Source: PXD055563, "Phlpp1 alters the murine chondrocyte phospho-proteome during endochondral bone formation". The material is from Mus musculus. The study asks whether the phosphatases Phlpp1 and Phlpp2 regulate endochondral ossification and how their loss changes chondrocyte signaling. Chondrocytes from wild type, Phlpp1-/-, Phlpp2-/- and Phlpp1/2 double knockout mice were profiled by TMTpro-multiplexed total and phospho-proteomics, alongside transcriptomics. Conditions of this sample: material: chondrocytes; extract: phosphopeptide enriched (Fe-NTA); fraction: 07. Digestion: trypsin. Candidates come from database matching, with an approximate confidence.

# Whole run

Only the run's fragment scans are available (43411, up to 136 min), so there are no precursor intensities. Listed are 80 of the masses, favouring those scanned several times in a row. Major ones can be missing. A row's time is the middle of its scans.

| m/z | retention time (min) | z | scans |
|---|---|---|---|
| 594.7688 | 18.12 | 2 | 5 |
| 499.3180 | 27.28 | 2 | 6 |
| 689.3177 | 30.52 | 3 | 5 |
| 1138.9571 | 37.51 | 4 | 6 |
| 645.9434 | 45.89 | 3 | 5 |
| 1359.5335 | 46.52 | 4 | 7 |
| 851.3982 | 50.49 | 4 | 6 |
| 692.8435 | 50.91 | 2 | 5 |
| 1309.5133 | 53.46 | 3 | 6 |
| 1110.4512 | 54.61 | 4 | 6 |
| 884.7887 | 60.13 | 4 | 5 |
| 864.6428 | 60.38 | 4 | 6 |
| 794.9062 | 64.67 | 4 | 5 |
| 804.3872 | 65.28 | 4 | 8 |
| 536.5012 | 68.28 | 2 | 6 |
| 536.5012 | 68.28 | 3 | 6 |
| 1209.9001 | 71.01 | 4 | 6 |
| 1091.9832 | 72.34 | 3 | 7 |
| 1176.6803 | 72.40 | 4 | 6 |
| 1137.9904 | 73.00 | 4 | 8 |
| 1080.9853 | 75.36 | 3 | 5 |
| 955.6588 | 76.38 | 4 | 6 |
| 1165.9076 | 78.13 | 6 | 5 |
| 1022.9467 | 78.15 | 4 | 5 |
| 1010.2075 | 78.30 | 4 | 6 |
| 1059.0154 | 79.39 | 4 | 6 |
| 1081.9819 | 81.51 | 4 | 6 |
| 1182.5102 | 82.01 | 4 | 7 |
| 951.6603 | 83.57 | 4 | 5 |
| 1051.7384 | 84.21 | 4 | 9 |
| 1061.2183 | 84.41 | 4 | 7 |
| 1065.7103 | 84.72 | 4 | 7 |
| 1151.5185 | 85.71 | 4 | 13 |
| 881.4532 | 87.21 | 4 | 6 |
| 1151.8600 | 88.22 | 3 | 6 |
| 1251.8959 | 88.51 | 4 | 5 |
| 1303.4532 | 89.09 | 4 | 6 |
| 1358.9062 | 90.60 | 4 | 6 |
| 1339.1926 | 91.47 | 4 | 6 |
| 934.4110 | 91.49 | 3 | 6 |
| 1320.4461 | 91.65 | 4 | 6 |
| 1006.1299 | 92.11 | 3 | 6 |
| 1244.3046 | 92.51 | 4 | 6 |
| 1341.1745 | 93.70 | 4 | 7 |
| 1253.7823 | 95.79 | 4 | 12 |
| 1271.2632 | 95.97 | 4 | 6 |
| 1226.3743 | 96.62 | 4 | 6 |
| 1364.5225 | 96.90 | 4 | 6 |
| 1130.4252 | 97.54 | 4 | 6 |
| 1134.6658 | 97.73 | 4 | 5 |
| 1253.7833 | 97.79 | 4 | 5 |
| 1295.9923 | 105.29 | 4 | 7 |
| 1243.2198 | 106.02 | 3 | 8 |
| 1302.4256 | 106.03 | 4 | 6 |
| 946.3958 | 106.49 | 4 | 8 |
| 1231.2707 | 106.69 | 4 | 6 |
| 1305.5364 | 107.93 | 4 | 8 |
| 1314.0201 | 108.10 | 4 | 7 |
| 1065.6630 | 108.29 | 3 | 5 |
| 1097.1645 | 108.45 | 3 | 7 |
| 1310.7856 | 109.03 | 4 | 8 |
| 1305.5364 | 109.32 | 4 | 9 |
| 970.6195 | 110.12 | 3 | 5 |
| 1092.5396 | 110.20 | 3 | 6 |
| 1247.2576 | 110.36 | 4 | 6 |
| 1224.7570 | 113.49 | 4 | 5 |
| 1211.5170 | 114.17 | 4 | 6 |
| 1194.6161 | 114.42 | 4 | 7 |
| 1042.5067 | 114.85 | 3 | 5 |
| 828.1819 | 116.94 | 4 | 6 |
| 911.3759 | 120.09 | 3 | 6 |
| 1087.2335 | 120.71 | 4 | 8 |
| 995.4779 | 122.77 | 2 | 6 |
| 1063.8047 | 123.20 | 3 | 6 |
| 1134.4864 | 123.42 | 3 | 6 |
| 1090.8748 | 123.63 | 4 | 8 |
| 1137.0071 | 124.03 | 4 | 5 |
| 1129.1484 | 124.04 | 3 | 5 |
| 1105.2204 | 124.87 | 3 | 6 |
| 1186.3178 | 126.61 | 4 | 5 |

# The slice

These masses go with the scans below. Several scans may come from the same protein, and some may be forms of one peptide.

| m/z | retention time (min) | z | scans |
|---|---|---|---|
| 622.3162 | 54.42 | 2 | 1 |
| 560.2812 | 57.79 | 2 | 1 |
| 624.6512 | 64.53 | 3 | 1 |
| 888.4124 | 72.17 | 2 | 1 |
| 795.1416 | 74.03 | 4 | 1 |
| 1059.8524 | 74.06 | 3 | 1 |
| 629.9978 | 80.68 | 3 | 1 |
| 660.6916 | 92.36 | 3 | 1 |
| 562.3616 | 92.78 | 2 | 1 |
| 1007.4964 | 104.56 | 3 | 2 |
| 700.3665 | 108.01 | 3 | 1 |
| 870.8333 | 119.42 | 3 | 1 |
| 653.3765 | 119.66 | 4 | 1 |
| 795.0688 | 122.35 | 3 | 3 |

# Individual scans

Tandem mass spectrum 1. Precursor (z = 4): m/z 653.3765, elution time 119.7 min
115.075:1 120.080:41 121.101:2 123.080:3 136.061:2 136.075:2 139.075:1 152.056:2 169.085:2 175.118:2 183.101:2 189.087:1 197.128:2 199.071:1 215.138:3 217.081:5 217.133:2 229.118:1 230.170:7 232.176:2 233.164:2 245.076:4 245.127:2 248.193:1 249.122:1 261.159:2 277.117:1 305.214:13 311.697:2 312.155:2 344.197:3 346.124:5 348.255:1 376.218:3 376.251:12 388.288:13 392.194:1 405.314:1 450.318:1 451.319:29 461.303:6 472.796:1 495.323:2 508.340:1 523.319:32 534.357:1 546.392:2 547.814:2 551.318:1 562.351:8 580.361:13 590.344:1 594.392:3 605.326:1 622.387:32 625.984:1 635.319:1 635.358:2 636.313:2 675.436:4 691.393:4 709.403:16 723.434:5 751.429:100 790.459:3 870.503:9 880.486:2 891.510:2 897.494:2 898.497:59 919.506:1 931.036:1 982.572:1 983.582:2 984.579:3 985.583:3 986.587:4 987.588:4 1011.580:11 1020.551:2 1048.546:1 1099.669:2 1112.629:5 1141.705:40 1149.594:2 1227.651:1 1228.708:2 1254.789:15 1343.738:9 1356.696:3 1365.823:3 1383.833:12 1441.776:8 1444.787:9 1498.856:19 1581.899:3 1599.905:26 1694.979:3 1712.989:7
Peak annotations: 451.32 [y1], 580.36 [y2], 709.40 [y3], 1141.71 [y4], 1254.79 [y5], 1383.83 [y6], 1498.86 [y7], 1599.91 [y8], 1712.99 [y9], 376.25 [b1], 523.32 [b2], 622.39 [b3], 751.43 [b4], 898.50 [b5], 1011.58 [b6], 1112.63 [b7], 1227.65 [b8], 1356.70 [b9], 562.35 [y2-18], 691.39 [y3-18], 1365.82 [y6-18], 1581.90 [y8-18], 1694.98 [y9-18], 880.49 [b5-18], 348.26 [a1], 495.32 [a2], 594.39 [a3], 723.43 [a4], 870.50 [a5], 983.58 [a6], 189.09 [internal-TD-28], 197.13 [internal-LT-18], 199.07 [internal-TD-18], 215.14 [internal-LT], 217.08 [internal-TD], 229.12 [internal-VE], 233.16 [internal-FL-28], 245.08 [internal-DE], 249.12 [internal-EF-28], 261.16 [internal-FL], 277.12 [internal-EF], 346.12 [internal-TDE], 546.39 [internal-IK[+304.2071]], 675.44 [internal-EIK[+304.2071]], 790.46 [internal-DEIK[+304.2071]], 120.08 [immonium F], 305.21 [intact tag], 984.58 [a6 isotope], 985.58 [a6 2nd isotope], 986.59 [a6 3rd isotope]
Proposed peptide: [+304.2071]-AFVEFLTDEIK[+304.2071]EEK[+304.2071] (0.99)
Source protein: Complement component 1 Q subcomponent-binding protein, mitochondrial (C1qbp, O35658)

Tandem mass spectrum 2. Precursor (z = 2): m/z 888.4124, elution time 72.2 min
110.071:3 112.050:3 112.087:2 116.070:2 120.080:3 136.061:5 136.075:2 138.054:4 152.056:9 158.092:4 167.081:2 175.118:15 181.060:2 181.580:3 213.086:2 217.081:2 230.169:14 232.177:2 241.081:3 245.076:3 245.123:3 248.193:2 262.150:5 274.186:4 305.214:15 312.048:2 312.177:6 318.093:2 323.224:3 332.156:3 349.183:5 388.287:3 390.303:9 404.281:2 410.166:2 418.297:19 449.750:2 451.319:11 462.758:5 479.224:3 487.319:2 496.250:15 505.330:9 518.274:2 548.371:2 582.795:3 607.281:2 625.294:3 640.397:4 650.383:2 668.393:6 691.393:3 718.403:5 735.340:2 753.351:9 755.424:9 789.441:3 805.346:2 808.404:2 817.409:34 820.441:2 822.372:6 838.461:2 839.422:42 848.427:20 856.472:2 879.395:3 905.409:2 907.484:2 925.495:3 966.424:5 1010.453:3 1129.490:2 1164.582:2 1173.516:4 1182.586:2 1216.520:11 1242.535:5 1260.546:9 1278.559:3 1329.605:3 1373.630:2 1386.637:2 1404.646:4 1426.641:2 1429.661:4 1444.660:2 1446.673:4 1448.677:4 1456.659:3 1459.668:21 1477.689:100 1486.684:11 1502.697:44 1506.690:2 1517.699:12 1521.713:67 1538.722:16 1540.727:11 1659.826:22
Peak annotations: 175.12 [y1], 262.15 [y2], 349.18 [y3], 496.25 [y4], 625.29 [y5], 753.35 [y6], 418.30 [b1], 505.33 [b2], 668.39 [b3], 755.42 [b4], 856.47 [b5], 158.09 [y1-17], 245.12 [y2-17], 332.16 [y3-17], 479.22 [y4-17], 607.28 [y5-18], 735.34 [y6-18], 822.37 [y7-98], 1010.45 [y9-98], 1173.52 [y10-98], 1260.55 [y11-98], 487.32 [b2-18], 650.38 [b3-18], 838.46 [b5-18], 925.50 [b6-98], 1182.59 [b8-98], 390.30 [a1], 640.40 [a3], 839.42 [p-98^2], 112.09 [immonium R-17], 120.08 [immonium F], 136.08 [immonium Y], 305.21 [intact tag]
Proposed peptide: [+304.2071]-LSYSTS[+79.9663]QEFSSR (0.98)
Source protein: Family with sequence similarity 171, member A1 (Fam171a1, A2ATK9)

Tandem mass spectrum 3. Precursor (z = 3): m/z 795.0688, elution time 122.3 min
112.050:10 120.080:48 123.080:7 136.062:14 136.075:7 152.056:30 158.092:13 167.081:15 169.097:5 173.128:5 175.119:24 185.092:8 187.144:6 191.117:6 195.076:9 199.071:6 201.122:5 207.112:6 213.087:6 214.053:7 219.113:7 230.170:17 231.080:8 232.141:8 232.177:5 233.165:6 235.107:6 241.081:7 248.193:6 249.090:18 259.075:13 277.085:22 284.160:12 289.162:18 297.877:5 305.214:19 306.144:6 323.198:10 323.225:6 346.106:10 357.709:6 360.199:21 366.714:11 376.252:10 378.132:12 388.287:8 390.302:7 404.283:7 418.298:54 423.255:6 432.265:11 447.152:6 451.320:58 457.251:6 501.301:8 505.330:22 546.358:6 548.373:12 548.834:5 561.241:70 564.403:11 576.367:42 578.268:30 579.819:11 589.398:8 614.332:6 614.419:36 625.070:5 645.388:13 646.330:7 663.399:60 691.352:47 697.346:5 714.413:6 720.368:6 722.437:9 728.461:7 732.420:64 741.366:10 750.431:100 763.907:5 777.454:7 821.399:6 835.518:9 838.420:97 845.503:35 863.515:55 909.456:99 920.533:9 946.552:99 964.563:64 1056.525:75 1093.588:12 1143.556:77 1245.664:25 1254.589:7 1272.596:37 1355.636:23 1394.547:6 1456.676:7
Peak annotations: 175.12 [y1], 232.14 [y2], 289.16 [y3], 360.20 [y4], 578.27 [y5], 691.35 [y6], 838.42 [y7], 909.46 [y8], 1056.53 [y9], 1143.56 [y10], 1272.60 [y11], 418.30 [b1], 505.33 [b2], 576.37 [b3], 663.40 [b4], 750.43 [b5], 863.52 [b6], 964.56 [b7], 158.09 [y1-17], 561.24 [y5-17], 821.40 [y7-17], 1254.59 [y11-18], 1355.64 [y12-64], 1456.68 [y13-64], 645.39 [b4-18], 732.42 [b5-18], 845.50 [b6-18], 946.55 [b7-18], 1093.59 [b8-18], 390.30 [a1], 548.37 [a3], 722.44 [a5], 835.52 [a6], 173.13 [internal-SL-28], 191.12 [internal-FA-28], 201.12 [internal-SL], 207.11 [internal-SF-28], 219.11 [internal-FA], 231.08 [internal-TM[+15.9949]-18], 235.11 [internal-SF], 249.09 [internal-TM[+15.9949]], 259.08 [internal-M[+15.9949]E-18], 277.09 [internal-M[+15.9949]E], 306.14 [internal-SFA], 378.13 [internal-TM[+15.9949]E], 120.08 [immonium F], 305.21 [intact tag]
Proposed peptide: [+304.2071]-LSASSLTM[+15.9949]ESFAFLW[+31.9898]AGGR (0.90)
Source protein: Heterogeneous nuclear ribonucleoprotein U (Hnrnpu, Q8VEK3)

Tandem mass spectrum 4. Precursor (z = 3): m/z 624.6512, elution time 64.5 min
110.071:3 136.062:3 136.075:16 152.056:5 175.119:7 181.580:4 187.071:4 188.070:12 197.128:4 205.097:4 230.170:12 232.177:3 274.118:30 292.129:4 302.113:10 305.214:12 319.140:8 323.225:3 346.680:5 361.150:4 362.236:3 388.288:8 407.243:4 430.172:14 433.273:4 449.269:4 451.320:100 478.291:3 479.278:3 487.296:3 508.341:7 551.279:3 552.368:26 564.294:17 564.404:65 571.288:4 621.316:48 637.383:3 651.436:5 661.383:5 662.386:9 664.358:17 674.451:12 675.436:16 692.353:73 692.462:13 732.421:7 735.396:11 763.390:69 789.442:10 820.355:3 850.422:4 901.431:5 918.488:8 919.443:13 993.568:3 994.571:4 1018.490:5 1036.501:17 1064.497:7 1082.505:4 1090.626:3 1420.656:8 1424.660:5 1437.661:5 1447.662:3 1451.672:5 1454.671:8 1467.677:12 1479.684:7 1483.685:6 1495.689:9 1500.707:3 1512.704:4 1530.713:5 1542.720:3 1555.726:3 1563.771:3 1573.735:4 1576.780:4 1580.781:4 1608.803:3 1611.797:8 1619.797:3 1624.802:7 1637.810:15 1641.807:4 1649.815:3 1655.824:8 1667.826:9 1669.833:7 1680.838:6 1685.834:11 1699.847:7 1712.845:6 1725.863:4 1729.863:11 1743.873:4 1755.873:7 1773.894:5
Peak annotations: 451.32 [y1], 564.40 [y2], 692.46 [y3], 362.24 [b1], 449.27 [b2], 564.29 [b3], 621.32 [b4], 692.35 [b5], 763.39 [b6], 850.42 [b7], 674.45 [y3-18], 675.44 [y3-17], 919.44 [b8-98], 1082.51 [b9-98], 664.36 [a5], 735.40 [a6], 292.13 [internal-YQ], 136.08 [immonium Y], 305.21 [intact tag]
Proposed peptide: [+304.2071]-GSDGAASS[+79.9663]YQLK[+304.2071] (0.90)
Source protein: Dynactin subunit 1 (Dctn1, O08788)
Probable second peptide in the scan: [+304.2071]-QLDAGEEATVTK[+304.2071], charge 3, m/z 624.02; its peaks: 552.37 [y2], 651.44 [y3], 661.38 [b3], 732.42 [b4], 789.44 [b5], 918.49 [b6]

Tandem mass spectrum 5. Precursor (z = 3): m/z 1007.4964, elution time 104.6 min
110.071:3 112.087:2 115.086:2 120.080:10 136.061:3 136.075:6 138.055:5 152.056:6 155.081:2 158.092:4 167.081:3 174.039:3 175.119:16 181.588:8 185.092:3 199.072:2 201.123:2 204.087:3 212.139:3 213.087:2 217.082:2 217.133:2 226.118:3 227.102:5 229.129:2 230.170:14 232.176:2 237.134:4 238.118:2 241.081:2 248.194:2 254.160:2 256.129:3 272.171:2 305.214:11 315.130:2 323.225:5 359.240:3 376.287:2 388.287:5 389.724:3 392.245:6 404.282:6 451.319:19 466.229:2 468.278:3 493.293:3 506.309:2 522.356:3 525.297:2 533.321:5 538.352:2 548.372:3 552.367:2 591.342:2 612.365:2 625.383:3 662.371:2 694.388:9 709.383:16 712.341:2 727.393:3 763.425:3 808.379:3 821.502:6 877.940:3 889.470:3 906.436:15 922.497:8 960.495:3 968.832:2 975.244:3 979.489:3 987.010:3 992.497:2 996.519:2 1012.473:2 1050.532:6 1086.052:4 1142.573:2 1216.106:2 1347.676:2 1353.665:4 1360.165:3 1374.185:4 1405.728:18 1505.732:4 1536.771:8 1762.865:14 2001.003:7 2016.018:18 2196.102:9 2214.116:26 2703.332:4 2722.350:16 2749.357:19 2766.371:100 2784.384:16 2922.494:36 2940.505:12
Peak annotations: 175.12 [y1], 359.24 [y3], 506.31 [y4], 694.39 [y6], 922.50 [y8], 1405.73 [y13], 1536.77 [y14], 1762.87 [y16], 2016.02 [y18], 392.25 [b1], 493.29 [b2], 727.39 [b4], 808.38 [b11^2], 158.09 [y1-17], 229.13 [y2-17], 2196.10 [y20-98], 709.38 [b4-18], 2001.00 [b16-98], 1050.53 [b17-98^2], 612.37 [a3], 238.12 [internal-PGT-18], 256.13 [internal-PGT], 112.09 [immonium R-17], 120.08 [immonium F], 305.21 [intact tag]
Proposed peptide: [+304.2071]-STFSPT[+79.9663]PRPEMPGTVEVESTFLAR (0.70) or [+304.2071]-STFS[+79.9663]PTPRPEMPGTVEVESTFLAR (0.30)
The peaks do not settle the modification site.
Source protein: PHD finger protein 3 (Phf3, B2RQG2)

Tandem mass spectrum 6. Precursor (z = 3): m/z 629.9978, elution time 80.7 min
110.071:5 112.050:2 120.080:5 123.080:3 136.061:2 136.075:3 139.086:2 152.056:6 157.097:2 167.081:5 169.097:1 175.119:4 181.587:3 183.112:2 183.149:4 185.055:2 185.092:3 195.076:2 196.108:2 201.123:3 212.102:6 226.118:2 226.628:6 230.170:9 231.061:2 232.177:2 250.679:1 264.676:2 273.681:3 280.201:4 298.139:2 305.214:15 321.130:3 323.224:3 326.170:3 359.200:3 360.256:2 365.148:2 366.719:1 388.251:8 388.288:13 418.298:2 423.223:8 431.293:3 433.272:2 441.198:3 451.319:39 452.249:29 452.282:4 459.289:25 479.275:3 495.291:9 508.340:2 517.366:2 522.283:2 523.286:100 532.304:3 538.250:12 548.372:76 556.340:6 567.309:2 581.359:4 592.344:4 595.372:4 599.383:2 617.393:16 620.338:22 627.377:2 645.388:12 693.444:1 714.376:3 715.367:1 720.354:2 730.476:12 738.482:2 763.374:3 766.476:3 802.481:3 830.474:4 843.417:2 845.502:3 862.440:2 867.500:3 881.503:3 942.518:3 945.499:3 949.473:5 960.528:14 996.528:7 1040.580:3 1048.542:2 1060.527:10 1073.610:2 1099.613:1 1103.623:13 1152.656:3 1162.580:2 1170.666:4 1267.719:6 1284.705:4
Peak annotations: 451.32 [y1], 548.37 [y2], 715.37 [y3], 452.25 [b1], 523.29 [b2], 620.34 [b3], 830.47 [b5], 945.50 [b6], 1060.53 [b7], 617.39 [y3-98], 730.48 [y4-98], 845.50 [y5-98], 960.53 [y6-98], 1073.61 [y7-98], 1170.67 [y8-98], 1267.72 [y9-98], 459.29 [b2-64], 556.34 [b3-64], 766.48 [b5-64], 881.50 [b6-64], 996.53 [b7-64], 495.29 [a2], 592.34 [a3], 802.48 [a5], 169.10 [internal-AP], 231.06 [internal-DD], 326.17 [internal-PID], 423.22 [internal-PPID], 441.20 [internal-PIDD], 538.25 [internal-PPIDD], 305.21 [intact tag]
Proposed peptide: [+304.2071]-M[+15.9949]APPIDDLS[+79.9663]PK[+304.2071] (0.99)
Source protein: PHD finger protein 3 (Phf3, B2RQG2)

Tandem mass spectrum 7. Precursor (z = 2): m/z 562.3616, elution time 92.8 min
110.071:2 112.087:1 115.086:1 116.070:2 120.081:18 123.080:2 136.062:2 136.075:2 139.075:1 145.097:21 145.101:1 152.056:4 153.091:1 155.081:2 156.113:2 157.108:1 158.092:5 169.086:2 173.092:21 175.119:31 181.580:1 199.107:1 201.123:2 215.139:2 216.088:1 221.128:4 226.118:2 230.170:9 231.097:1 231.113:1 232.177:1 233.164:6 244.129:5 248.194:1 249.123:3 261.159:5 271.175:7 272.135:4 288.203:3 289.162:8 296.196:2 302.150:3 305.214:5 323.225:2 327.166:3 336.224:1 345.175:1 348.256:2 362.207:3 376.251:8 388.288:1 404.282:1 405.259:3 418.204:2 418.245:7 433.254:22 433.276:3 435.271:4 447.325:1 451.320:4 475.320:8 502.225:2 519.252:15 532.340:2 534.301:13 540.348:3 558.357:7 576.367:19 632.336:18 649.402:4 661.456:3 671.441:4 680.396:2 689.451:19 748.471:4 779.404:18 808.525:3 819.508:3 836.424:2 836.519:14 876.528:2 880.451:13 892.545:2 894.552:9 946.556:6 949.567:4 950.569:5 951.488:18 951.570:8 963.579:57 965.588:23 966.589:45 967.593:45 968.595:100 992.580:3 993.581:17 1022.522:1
Peak annotations: 175.12 [y1], 288.20 [y2], 435.27 [y3], 649.40 [y5], 748.47 [y6], 376.25 [b1], 475.32 [b2], 576.37 [b3], 689.45 [b4], 836.52 [b5], 157.11 [y1-18], 158.09 [y1-17], 271.18 [y2-17], 418.25 [y3-17], 558.36 [b3-18], 671.44 [b4-18], 348.26 [a1], 447.33 [a2], 661.46 [a4], 808.53 [a5], 362.21 [internal-TIF], 112.09 [immonium R-17], 120.08 [immonium F], 305.21 [intact tag]
Proposed peptide: [+304.2071]-AVTIFIR (0.99)
Source protein: T-complex protein 1 subunit epsilon (Cct5, P80316)

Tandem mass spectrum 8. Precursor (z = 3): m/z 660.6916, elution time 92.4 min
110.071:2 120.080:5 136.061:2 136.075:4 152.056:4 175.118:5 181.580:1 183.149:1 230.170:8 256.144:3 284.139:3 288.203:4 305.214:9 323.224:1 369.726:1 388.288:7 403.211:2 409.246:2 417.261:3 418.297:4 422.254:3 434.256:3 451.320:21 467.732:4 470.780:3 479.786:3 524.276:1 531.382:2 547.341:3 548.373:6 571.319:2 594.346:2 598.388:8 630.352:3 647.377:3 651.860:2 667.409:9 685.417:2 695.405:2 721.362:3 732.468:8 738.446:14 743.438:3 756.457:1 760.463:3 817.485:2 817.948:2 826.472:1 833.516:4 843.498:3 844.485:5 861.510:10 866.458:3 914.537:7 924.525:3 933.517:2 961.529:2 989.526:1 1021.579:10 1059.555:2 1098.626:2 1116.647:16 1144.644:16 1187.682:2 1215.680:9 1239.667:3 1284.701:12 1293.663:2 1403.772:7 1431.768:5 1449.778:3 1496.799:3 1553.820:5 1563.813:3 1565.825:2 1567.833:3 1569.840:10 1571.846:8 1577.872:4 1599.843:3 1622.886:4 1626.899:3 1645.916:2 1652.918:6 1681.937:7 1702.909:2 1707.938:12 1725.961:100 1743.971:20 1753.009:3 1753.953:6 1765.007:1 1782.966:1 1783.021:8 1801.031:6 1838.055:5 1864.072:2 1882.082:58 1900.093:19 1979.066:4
Peak annotations: 451.32 [y1], 598.39 [y2], 647.38 [b3], 760.46 [b4], 861.51 [b5], 479.79 [b6^2], 1144.64 [b7], 1215.68 [b8], 667.41 [y3-98], 738.45 [y4-98], 369.73 [y4-98^2], 924.53 [y5-98], 1021.58 [y6-98], 630.35 [b3-17], 743.44 [b4-17], 843.50 [b5-18], 844.49 [b5-17], 422.25 [b5-18^2], 470.78 [b6-18^2], 1284.70 [b9-98], 1431.77 [b10-98], 732.47 [a4], 833.52 [a5], 1116.65 [a7], 1187.68 [a8], 120.08 [immonium F], 305.21 [intact tag]
Proposed peptide: [+304.2071]-REGITPWAS[+79.9663]FK[+304.2071] (0.99)
Source protein: A-kinase anchor protein 12 (Akap12, Q9WTQ5)

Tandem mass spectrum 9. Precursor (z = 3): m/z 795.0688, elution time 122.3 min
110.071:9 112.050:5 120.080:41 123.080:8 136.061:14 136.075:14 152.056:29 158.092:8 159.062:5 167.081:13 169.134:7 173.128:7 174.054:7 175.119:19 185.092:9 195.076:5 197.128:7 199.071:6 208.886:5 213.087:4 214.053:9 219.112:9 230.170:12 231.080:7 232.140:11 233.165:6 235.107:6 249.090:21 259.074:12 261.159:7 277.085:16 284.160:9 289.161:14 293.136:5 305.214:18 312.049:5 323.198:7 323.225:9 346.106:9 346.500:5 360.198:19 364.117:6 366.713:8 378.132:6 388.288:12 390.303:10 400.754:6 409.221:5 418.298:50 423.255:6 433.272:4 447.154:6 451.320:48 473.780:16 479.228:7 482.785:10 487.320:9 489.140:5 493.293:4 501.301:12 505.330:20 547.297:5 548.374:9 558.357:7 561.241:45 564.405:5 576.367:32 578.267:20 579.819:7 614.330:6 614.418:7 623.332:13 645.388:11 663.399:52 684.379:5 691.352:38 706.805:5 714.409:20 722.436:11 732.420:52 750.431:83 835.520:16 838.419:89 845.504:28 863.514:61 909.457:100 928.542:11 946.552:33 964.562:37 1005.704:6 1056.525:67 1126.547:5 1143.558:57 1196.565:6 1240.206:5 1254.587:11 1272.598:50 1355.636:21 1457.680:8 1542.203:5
The same precursor as scan 3 and at about the same time. The peaks in common include that scan's y4, y5, y6, y7, y8, y9, y10 and y11.
Peak annotations: 175.12 [y1], 232.14 [y2], 289.16 [y3], 360.20 [y4], 578.27 [y5], 691.35 [y6], 838.42 [y7], 909.46 [y8], 1056.53 [y9], 1143.56 [y10], 1272.60 [y11], 418.30 [b1], 505.33 [b2], 576.37 [b3], 663.40 [b4], 750.43 [b5], 863.51 [b6], 964.56 [b7], 158.09 [y1-17], 561.24 [y5-17], 1254.59 [y11-18], 1355.64 [y12-64], 487.32 [b2-18], 558.36 [b3-18], 645.39 [b4-18], 732.42 [b5-18], 845.50 [b6-18], 946.55 [b7-18], 390.30 [a1], 548.37 [a3], 722.44 [a5], 835.52 [a6], 219.11 [internal-FA], 231.08 [internal-TM[+15.9949]-18], 233.17 [internal-FL-28], 235.11 [internal-SF], 249.09 [internal-TM[+15.9949]], 259.07 [internal-M[+15.9949]E-18], 261.16 [internal-FL], 277.09 [internal-M[+15.9949]E], 346.11 [internal-M[+15.9949]ES-18], 364.12 [internal-M[+15.9949]ES], 378.13 [internal-TM[+15.9949]E], 479.23 [internal-FLW[+31.9898]], 120.08 [immonium F], 305.21 [intact tag]
Proposed peptide: [+304.2071]-LSASSLTM[+15.9949]ESFAFLW[+31.9898]AGGR (0.90)
Source protein: Heterogeneous nuclear ribonucleoprotein U (Hnrnpu, Q8VEK3)

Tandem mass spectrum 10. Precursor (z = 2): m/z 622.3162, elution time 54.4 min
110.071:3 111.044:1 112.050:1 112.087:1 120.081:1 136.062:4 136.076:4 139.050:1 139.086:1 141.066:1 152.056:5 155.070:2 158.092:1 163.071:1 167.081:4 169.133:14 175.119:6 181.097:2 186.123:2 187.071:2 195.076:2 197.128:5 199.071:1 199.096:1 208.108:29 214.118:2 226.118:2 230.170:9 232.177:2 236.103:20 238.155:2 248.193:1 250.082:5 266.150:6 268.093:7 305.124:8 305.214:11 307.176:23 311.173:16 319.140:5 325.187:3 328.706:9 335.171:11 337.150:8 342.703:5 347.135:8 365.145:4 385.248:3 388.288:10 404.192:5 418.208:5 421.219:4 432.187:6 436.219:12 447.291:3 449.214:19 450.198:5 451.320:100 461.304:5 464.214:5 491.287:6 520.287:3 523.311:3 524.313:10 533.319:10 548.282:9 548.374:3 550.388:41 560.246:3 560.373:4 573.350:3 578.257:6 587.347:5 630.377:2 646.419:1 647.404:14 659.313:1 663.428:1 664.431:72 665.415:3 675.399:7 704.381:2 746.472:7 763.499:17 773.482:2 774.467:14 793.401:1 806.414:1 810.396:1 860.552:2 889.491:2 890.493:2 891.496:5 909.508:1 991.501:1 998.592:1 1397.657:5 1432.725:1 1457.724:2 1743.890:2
Peak annotations: 451.32 [y1], 550.39 [y2], 664.43 [y3], 763.50 [y4], 860.55 [y5], 646.42 [y3-18], 647.40 [y3-17], 746.47 [y4-17], 199.07 [b2-18], 311.17 [internal-PVN], 305.21 [intact tag]
Proposed peptide: [+42.0106]-SSS[+79.9663]PVNVK[+304.2071] (0.65) or [+42.0106]-SS[+79.9663]SPVNVK[+304.2071] (0.25) or [+42.0106]-S[+79.9663]SSPVNVK[+304.2071] (0.10)
The peaks do not settle the modification site.
Source protein: Heterogeneous nuclear ribonucleoprotein U (Hnrnpu, Q8VEK3)

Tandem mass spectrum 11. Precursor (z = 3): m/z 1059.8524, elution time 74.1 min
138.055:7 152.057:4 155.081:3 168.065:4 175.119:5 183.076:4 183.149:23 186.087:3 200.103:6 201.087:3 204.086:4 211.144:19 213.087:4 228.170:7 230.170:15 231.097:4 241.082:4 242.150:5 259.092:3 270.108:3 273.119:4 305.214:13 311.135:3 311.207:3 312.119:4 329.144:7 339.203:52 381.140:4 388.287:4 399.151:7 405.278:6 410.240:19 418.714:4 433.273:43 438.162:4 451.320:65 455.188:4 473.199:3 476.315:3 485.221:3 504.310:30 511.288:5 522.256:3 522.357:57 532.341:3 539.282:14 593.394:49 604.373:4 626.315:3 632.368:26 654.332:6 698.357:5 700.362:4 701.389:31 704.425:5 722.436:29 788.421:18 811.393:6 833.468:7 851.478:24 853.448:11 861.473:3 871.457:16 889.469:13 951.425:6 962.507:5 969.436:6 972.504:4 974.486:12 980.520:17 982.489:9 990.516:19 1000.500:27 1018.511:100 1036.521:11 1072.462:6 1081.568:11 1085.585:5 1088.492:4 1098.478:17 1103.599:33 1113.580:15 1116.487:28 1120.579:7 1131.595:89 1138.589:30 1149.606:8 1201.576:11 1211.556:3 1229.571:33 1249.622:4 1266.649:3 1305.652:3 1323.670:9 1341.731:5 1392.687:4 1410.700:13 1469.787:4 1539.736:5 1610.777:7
Peak annotations: 451.32 [y1], 522.36 [y2], 593.39 [y3], 722.44 [y4], 851.48 [y5], 980.52 [y6], 1081.57 [y7], 1138.59 [y8], 1266.65 [y9], 1323.67 [y10], 1410.70 [y11], 1539.74 [y12], 1610.78 [y13], 433.27 [b1], 504.31 [b2], 632.37 [b3], 1116.49 [b7], 1229.57 [b8], 704.43 [y4-18], 833.47 [y5-18], 962.51 [y6-18], 1120.58 [y8-18], 1249.62 [y9-17], 1305.65 [y10-18], 1392.69 [y11-18], 701.39 [b4-98], 788.42 [b5-98], 889.47 [b6-98], 969.44 [b6-18], 1018.51 [b7-98], 1098.48 [b7-18], 1131.60 [b8-98], 1211.56 [b8-18], 1341.73 [b10-98], 1469.79 [b11-98], 405.28 [a1], 476.32 [a2], 604.37 [a3], 1088.49 [a7], 1201.58 [a8], 183.08 [internal-AE-18], 183.15 [internal-IP-28], 186.09 [internal-GQ], 200.10 [internal-AQ], 201.09 [internal-AE], 211.14 [internal-IP], 213.09 [internal-TE-18], 231.10 [internal-TE], 241.08 [internal-EE-18], 242.15 [internal-LQ], 259.09 [internal-EE], 273.12 [internal-SGQ], 311.14 [internal-QAE-18], 329.14 [internal-QAE], 339.20 [internal-PLQ], 410.24 [internal-PLQA], 539.28 [internal-PLQAE], 626.32 [internal-PLQAES], 305.21 [intact tag]
Proposed peptide: [+304.2071]-QAQS[+79.9663]STEIPLQAESGQGTEEEAAK[+304.2071] (0.85) or [+304.2071]-QAQSS[+79.9663]TEIPLQAESGQGTEEEAAK[+304.2071] (0.15)
The peaks do not settle the modification site.
Source protein: A-kinase anchor protein 12 (Akap12, Q9WTQ5)

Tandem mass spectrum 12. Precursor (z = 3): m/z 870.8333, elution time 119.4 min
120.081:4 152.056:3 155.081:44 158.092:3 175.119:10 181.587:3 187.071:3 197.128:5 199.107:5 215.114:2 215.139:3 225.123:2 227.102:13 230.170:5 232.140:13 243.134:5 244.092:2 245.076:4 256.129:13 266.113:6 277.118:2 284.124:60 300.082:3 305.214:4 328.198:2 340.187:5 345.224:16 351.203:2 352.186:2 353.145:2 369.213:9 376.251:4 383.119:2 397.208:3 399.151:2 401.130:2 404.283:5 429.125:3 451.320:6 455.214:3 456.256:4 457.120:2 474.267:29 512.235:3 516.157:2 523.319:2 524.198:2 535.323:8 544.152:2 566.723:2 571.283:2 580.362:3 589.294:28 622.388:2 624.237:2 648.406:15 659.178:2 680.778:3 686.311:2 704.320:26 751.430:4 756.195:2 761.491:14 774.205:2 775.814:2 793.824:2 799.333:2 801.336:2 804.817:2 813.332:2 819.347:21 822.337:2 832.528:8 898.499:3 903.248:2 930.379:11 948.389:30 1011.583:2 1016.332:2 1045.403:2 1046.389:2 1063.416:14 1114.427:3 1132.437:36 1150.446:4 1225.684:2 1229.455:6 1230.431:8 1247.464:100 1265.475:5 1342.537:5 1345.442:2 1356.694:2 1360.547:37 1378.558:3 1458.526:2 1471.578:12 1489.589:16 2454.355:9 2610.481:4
Same neutral mass as scan 1, in a different charge state and at about the same time. The peaks in common include scan 1's b2, b3, b4, b5, b6, b9, y1 and y2.
Peak annotations: 451.32 [y1], 580.36 [y2], 376.25 [b1], 523.32 [b2], 622.39 [b3], 751.43 [b4], 898.50 [b5], 1011.58 [b6], 1356.69 [b9], 2610.48 [p], 120.08 [immonium F], 305.21 [intact tag]
Proposed peptide: [+304.2071]-AFVEFLTDEIK[+304.2071]EEK[+304.2071] (0.90)
Source protein: Complement component 1 Q subcomponent-binding protein, mitochondrial (C1qbp, O35658)

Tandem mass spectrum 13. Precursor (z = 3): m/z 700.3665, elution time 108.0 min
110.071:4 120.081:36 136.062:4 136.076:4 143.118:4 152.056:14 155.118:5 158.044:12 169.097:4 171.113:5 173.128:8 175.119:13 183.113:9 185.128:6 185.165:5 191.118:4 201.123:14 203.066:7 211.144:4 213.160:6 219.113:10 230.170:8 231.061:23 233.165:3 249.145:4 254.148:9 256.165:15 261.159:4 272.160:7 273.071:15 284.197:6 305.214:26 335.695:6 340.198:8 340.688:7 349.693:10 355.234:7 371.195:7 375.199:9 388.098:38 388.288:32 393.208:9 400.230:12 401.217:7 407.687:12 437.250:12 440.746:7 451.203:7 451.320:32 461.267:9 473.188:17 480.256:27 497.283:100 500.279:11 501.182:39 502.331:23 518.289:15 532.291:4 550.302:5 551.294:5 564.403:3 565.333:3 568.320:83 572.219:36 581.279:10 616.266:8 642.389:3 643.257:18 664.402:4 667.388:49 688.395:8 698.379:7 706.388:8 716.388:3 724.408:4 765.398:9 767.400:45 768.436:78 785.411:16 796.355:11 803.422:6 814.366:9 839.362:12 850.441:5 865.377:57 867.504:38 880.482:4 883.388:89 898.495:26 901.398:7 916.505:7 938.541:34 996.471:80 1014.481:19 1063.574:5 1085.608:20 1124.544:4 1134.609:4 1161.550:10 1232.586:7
Peak annotations: 175.12 [y1], 400.23 [y4], 497.28 [y5], 249.15 [y5^2], 568.32 [y6], 667.39 [y7], 768.44 [y8], 867.50 [y9], 938.54 [y10], 1085.61 [y11], 616.27 [b3], 814.37 [b5], 901.40 [b6], 1014.48 [b7], 1161.55 [b8], 1232.59 [b9], 480.26 [y5-17], 551.29 [y6-17], 461.27 [b2-98], 518.29 [b3-98], 716.39 [b5-98], 796.36 [b5-18], 803.42 [b6-98], 883.39 [b6-18], 916.51 [b7-98], 996.47 [b7-18], 1063.57 [b8-98], 1134.61 [b9-98], 143.12 [internal-AV-28], 169.10 [internal-AP], 171.11 [internal-AV], 173.13 [internal-SL-28], 183.11 [internal-SL-18], 191.12 [internal-FA-28], 201.12 [internal-SL], 219.11 [internal-FA], 233.17 [internal-LF-28], 254.15 [internal-AVT-18], 261.16 [internal-LF], 272.16 [internal-AVT], 120.08 [immonium F], 305.21 [intact tag]
Proposed peptide: [+304.2071]-SS[+79.9663]GPTSLFAVTVAPPGAR (0.70) or [+304.2071]-S[+79.9663]SGPTSLFAVTVAPPGAR (0.25)
The peaks do not settle the modification site.
Source protein: Heterogeneous nuclear ribonucleoprotein U (Hnrnpu, Q8VEK3)

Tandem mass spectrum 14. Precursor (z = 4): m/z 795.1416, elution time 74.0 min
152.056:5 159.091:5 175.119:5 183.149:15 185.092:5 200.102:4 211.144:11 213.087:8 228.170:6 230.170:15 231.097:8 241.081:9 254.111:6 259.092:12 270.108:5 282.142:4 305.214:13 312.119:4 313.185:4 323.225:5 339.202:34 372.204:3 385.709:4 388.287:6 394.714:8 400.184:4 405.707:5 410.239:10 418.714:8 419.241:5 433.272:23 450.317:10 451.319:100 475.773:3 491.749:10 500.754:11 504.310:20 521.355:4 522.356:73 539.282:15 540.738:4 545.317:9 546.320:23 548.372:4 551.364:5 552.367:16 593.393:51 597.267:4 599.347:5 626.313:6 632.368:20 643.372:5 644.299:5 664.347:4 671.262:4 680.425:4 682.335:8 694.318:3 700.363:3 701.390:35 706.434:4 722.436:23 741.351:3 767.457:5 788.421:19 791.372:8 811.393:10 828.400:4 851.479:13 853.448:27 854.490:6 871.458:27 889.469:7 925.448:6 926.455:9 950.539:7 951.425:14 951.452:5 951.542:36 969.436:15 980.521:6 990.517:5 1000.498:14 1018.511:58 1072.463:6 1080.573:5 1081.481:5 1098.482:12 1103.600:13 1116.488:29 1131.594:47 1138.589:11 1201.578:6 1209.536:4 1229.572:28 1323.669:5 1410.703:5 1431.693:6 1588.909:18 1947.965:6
The same neutral mass as scan 11, in a different charge state and at about the same time. Recurring here: that scan's y2, y3, y4, y5, y6, y8, y10 and y11.
Peak annotations: 451.32 [y1], 522.36 [y2], 593.39 [y3], 722.44 [y4], 851.48 [y5], 980.52 [y6], 1138.59 [y8], 1323.67 [y10], 1410.70 [y11], 433.27 [b1], 504.31 [b2], 632.37 [b3], 1116.49 [b7], 1229.57 [b8], 701.39 [b4-98], 788.42 [b5-98], 889.47 [b6-98], 969.44 [b6-18], 1018.51 [b7-98], 1098.48 [b7-18], 1131.59 [b8-98], 1201.58 [a8], 183.15 [internal-IP-28], 200.10 [internal-AQ], 211.14 [internal-IP], 213.09 [internal-TE-18], 231.10 [internal-TE], 241.08 [internal-EE-18], 259.09 [internal-EE], 313.19 [internal-LQA], 339.20 [internal-PLQ], 410.24 [internal-PLQA], 539.28 [internal-PLQAE], 626.31 [internal-PLQAES], 305.21 [intact tag]
Proposed peptide: [+304.2071]-QAQS[+79.9663]STEIPLQAESGQGTEEEAAK[+304.2071] (0.95)
Source protein: A-kinase anchor protein 12 (Akap12, Q9WTQ5)

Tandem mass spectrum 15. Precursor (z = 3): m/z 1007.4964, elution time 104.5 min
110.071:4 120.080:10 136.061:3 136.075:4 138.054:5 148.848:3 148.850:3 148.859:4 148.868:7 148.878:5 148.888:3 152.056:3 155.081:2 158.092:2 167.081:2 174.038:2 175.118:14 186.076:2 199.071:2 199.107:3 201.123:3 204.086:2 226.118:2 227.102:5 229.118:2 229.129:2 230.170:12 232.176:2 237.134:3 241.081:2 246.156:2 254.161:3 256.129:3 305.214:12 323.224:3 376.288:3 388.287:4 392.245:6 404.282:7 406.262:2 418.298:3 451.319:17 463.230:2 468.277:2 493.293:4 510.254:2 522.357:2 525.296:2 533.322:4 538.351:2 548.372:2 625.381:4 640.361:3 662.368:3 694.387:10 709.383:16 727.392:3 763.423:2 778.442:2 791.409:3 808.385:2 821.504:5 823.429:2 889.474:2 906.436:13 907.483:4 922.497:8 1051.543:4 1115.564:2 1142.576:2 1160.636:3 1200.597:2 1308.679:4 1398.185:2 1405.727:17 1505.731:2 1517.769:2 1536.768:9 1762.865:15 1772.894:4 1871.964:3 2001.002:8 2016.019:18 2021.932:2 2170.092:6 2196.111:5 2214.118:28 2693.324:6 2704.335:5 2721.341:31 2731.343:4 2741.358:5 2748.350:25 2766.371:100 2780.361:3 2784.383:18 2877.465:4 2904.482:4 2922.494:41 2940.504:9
Peak annotations: 175.12 [y1], 246.16 [y2], 694.39 [y6], 823.43 [y7], 922.50 [y8], 1051.54 [y9], 1308.68 [y12], 1405.73 [y13], 1536.77 [y14], 1762.87 [y16], 2016.02 [y18], 392.25 [b1], 493.29 [b2], 640.36 [b3], 727.39 [b4], 808.39 [b11^2], 158.09 [y1-17], 229.13 [y2-17], 2196.11 [y20-98], 709.38 [b4-18], 907.48 [b6-98], 1160.64 [b8-98], 1517.77 [b11-98], 1772.89 [b14-98], 1871.96 [b15-98], 2001.00 [b16-98], 256.13 [internal-PGT], 120.08 [immonium F], 305.21 [intact tag]
Proposed peptide: [+304.2071]-STFSPT[+79.9663]PRPEMPGTVEVESTFLAR (0.65) or [+304.2071]-STFS[+79.9663]PTPRPEMPGTVEVESTFLAR (0.30)
The peaks do not settle the modification site.
Source protein: PHD finger protein 3 (Phf3, B2RQG2)

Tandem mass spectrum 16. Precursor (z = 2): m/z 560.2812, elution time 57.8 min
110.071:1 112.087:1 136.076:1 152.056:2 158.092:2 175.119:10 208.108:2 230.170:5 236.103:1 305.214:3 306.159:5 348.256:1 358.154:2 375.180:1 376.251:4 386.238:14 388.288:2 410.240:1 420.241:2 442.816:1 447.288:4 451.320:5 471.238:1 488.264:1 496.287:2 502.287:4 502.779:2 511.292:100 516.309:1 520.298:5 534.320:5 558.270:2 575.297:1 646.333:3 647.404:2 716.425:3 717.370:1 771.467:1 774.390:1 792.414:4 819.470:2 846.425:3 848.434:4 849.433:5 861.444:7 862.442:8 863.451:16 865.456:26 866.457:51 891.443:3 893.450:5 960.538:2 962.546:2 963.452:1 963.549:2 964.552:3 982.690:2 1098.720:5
Peak annotations: 175.12 [y1], 306.16 [y2], 376.25 [b1], 447.29 [b2], 534.32 [b3], 647.40 [b4], 158.09 [y1-17], 375.18 [y3-98], 488.26 [y4-98], 575.30 [y5-98], 646.33 [y6-98], 516.31 [b3-18], 716.43 [b5-98], 348.26 [a1], 511.29 [p-98^2], 112.09 [immonium R-17], 305.21 [intact tag]
Proposed peptide: [+304.2071]-AASLS[+79.9663]MR (0.99)
Source protein: BCL2/adenovirus E1B 19 kDa protein-interacting protein 3-like (Bnip3l, Q9Z2F7)

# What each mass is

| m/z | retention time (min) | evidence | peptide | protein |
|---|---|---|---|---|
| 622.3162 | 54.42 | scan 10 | [+42.0106]-SSS[+79.9663]PVNVK[+304.2071] (site uncertain) | Hnrnpu |
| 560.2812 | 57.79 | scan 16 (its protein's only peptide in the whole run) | [+304.2071]-AASLS[+79.9663]MR | Bnip3l (rests on one peptide) |
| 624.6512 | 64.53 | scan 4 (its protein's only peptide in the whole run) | [+304.2071]-GSDGAASS[+79.9663]YQLK[+304.2071] | Dctn1 (rests on one peptide) |
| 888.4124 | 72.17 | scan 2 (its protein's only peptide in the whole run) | [+304.2071]-LSYSTS[+79.9663]QEFSSR | Fam171a1 (rests on one peptide) |
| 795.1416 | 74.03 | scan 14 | [+304.2071]-QAQS[+79.9663]STEIPLQAESGQGTEEEAAK[+304.2071] | Akap12 |
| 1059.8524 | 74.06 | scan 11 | [+304.2071]-QAQS[+79.9663]STEIPLQAESGQGTEEEAAK[+304.2071] (site uncertain) | Akap12 |
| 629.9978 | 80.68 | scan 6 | [+304.2071]-M[+15.9949]APPIDDLS[+79.9663]PK[+304.2071] | Phf3 |
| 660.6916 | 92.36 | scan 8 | [+304.2071]-REGITPWAS[+79.9663]FK[+304.2071] | Akap12 |
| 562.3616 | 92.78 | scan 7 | [+304.2071]-AVTIFIR | Cct5 |
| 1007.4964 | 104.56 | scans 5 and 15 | [+304.2071]-STFSPT[+79.9663]PRPEMPGTVEVESTFLAR (site uncertain) | Phf3 |
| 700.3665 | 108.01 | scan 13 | [+304.2071]-SS[+79.9663]GPTSLFAVTVAPPGAR (site uncertain) | Hnrnpu |
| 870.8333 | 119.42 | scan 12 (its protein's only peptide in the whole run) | [+304.2071]-AFVEFLTDEIK[+304.2071]EEK[+304.2071] | C1qbp (rests on one peptide) |
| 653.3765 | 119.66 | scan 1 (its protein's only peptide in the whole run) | [+304.2071]-AFVEFLTDEIK[+304.2071]EEK[+304.2071] | C1qbp (rests on one peptide) |
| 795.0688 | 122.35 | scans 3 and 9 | [+304.2071]-LSASSLTM[+15.9949]ESFAFLW[+31.9898]AGGR | Hnrnpu |

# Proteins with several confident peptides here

- Scans 3, 9, 10 and 13: 3 peptides of Heterogeneous nuclear ribonucleoprotein U (Hnrnpu, Q8VEK3). These scans cover residues 2-9, 182-199 and 282-300 of its 800 residues.
- Scans 5, 6 and 15: 2 peptides of PHD finger protein 3 (Phf3, B2RQG2). These scans cover residues 1104-1114 and 1160-1183 of its 2025 residues.
- Scans 8, 11 and 14: 2 peptides of A-kinase anchor protein 12 (Akap12, Q9WTQ5). These scans cover residues 231-254 and 590-600 of its 1684 residues.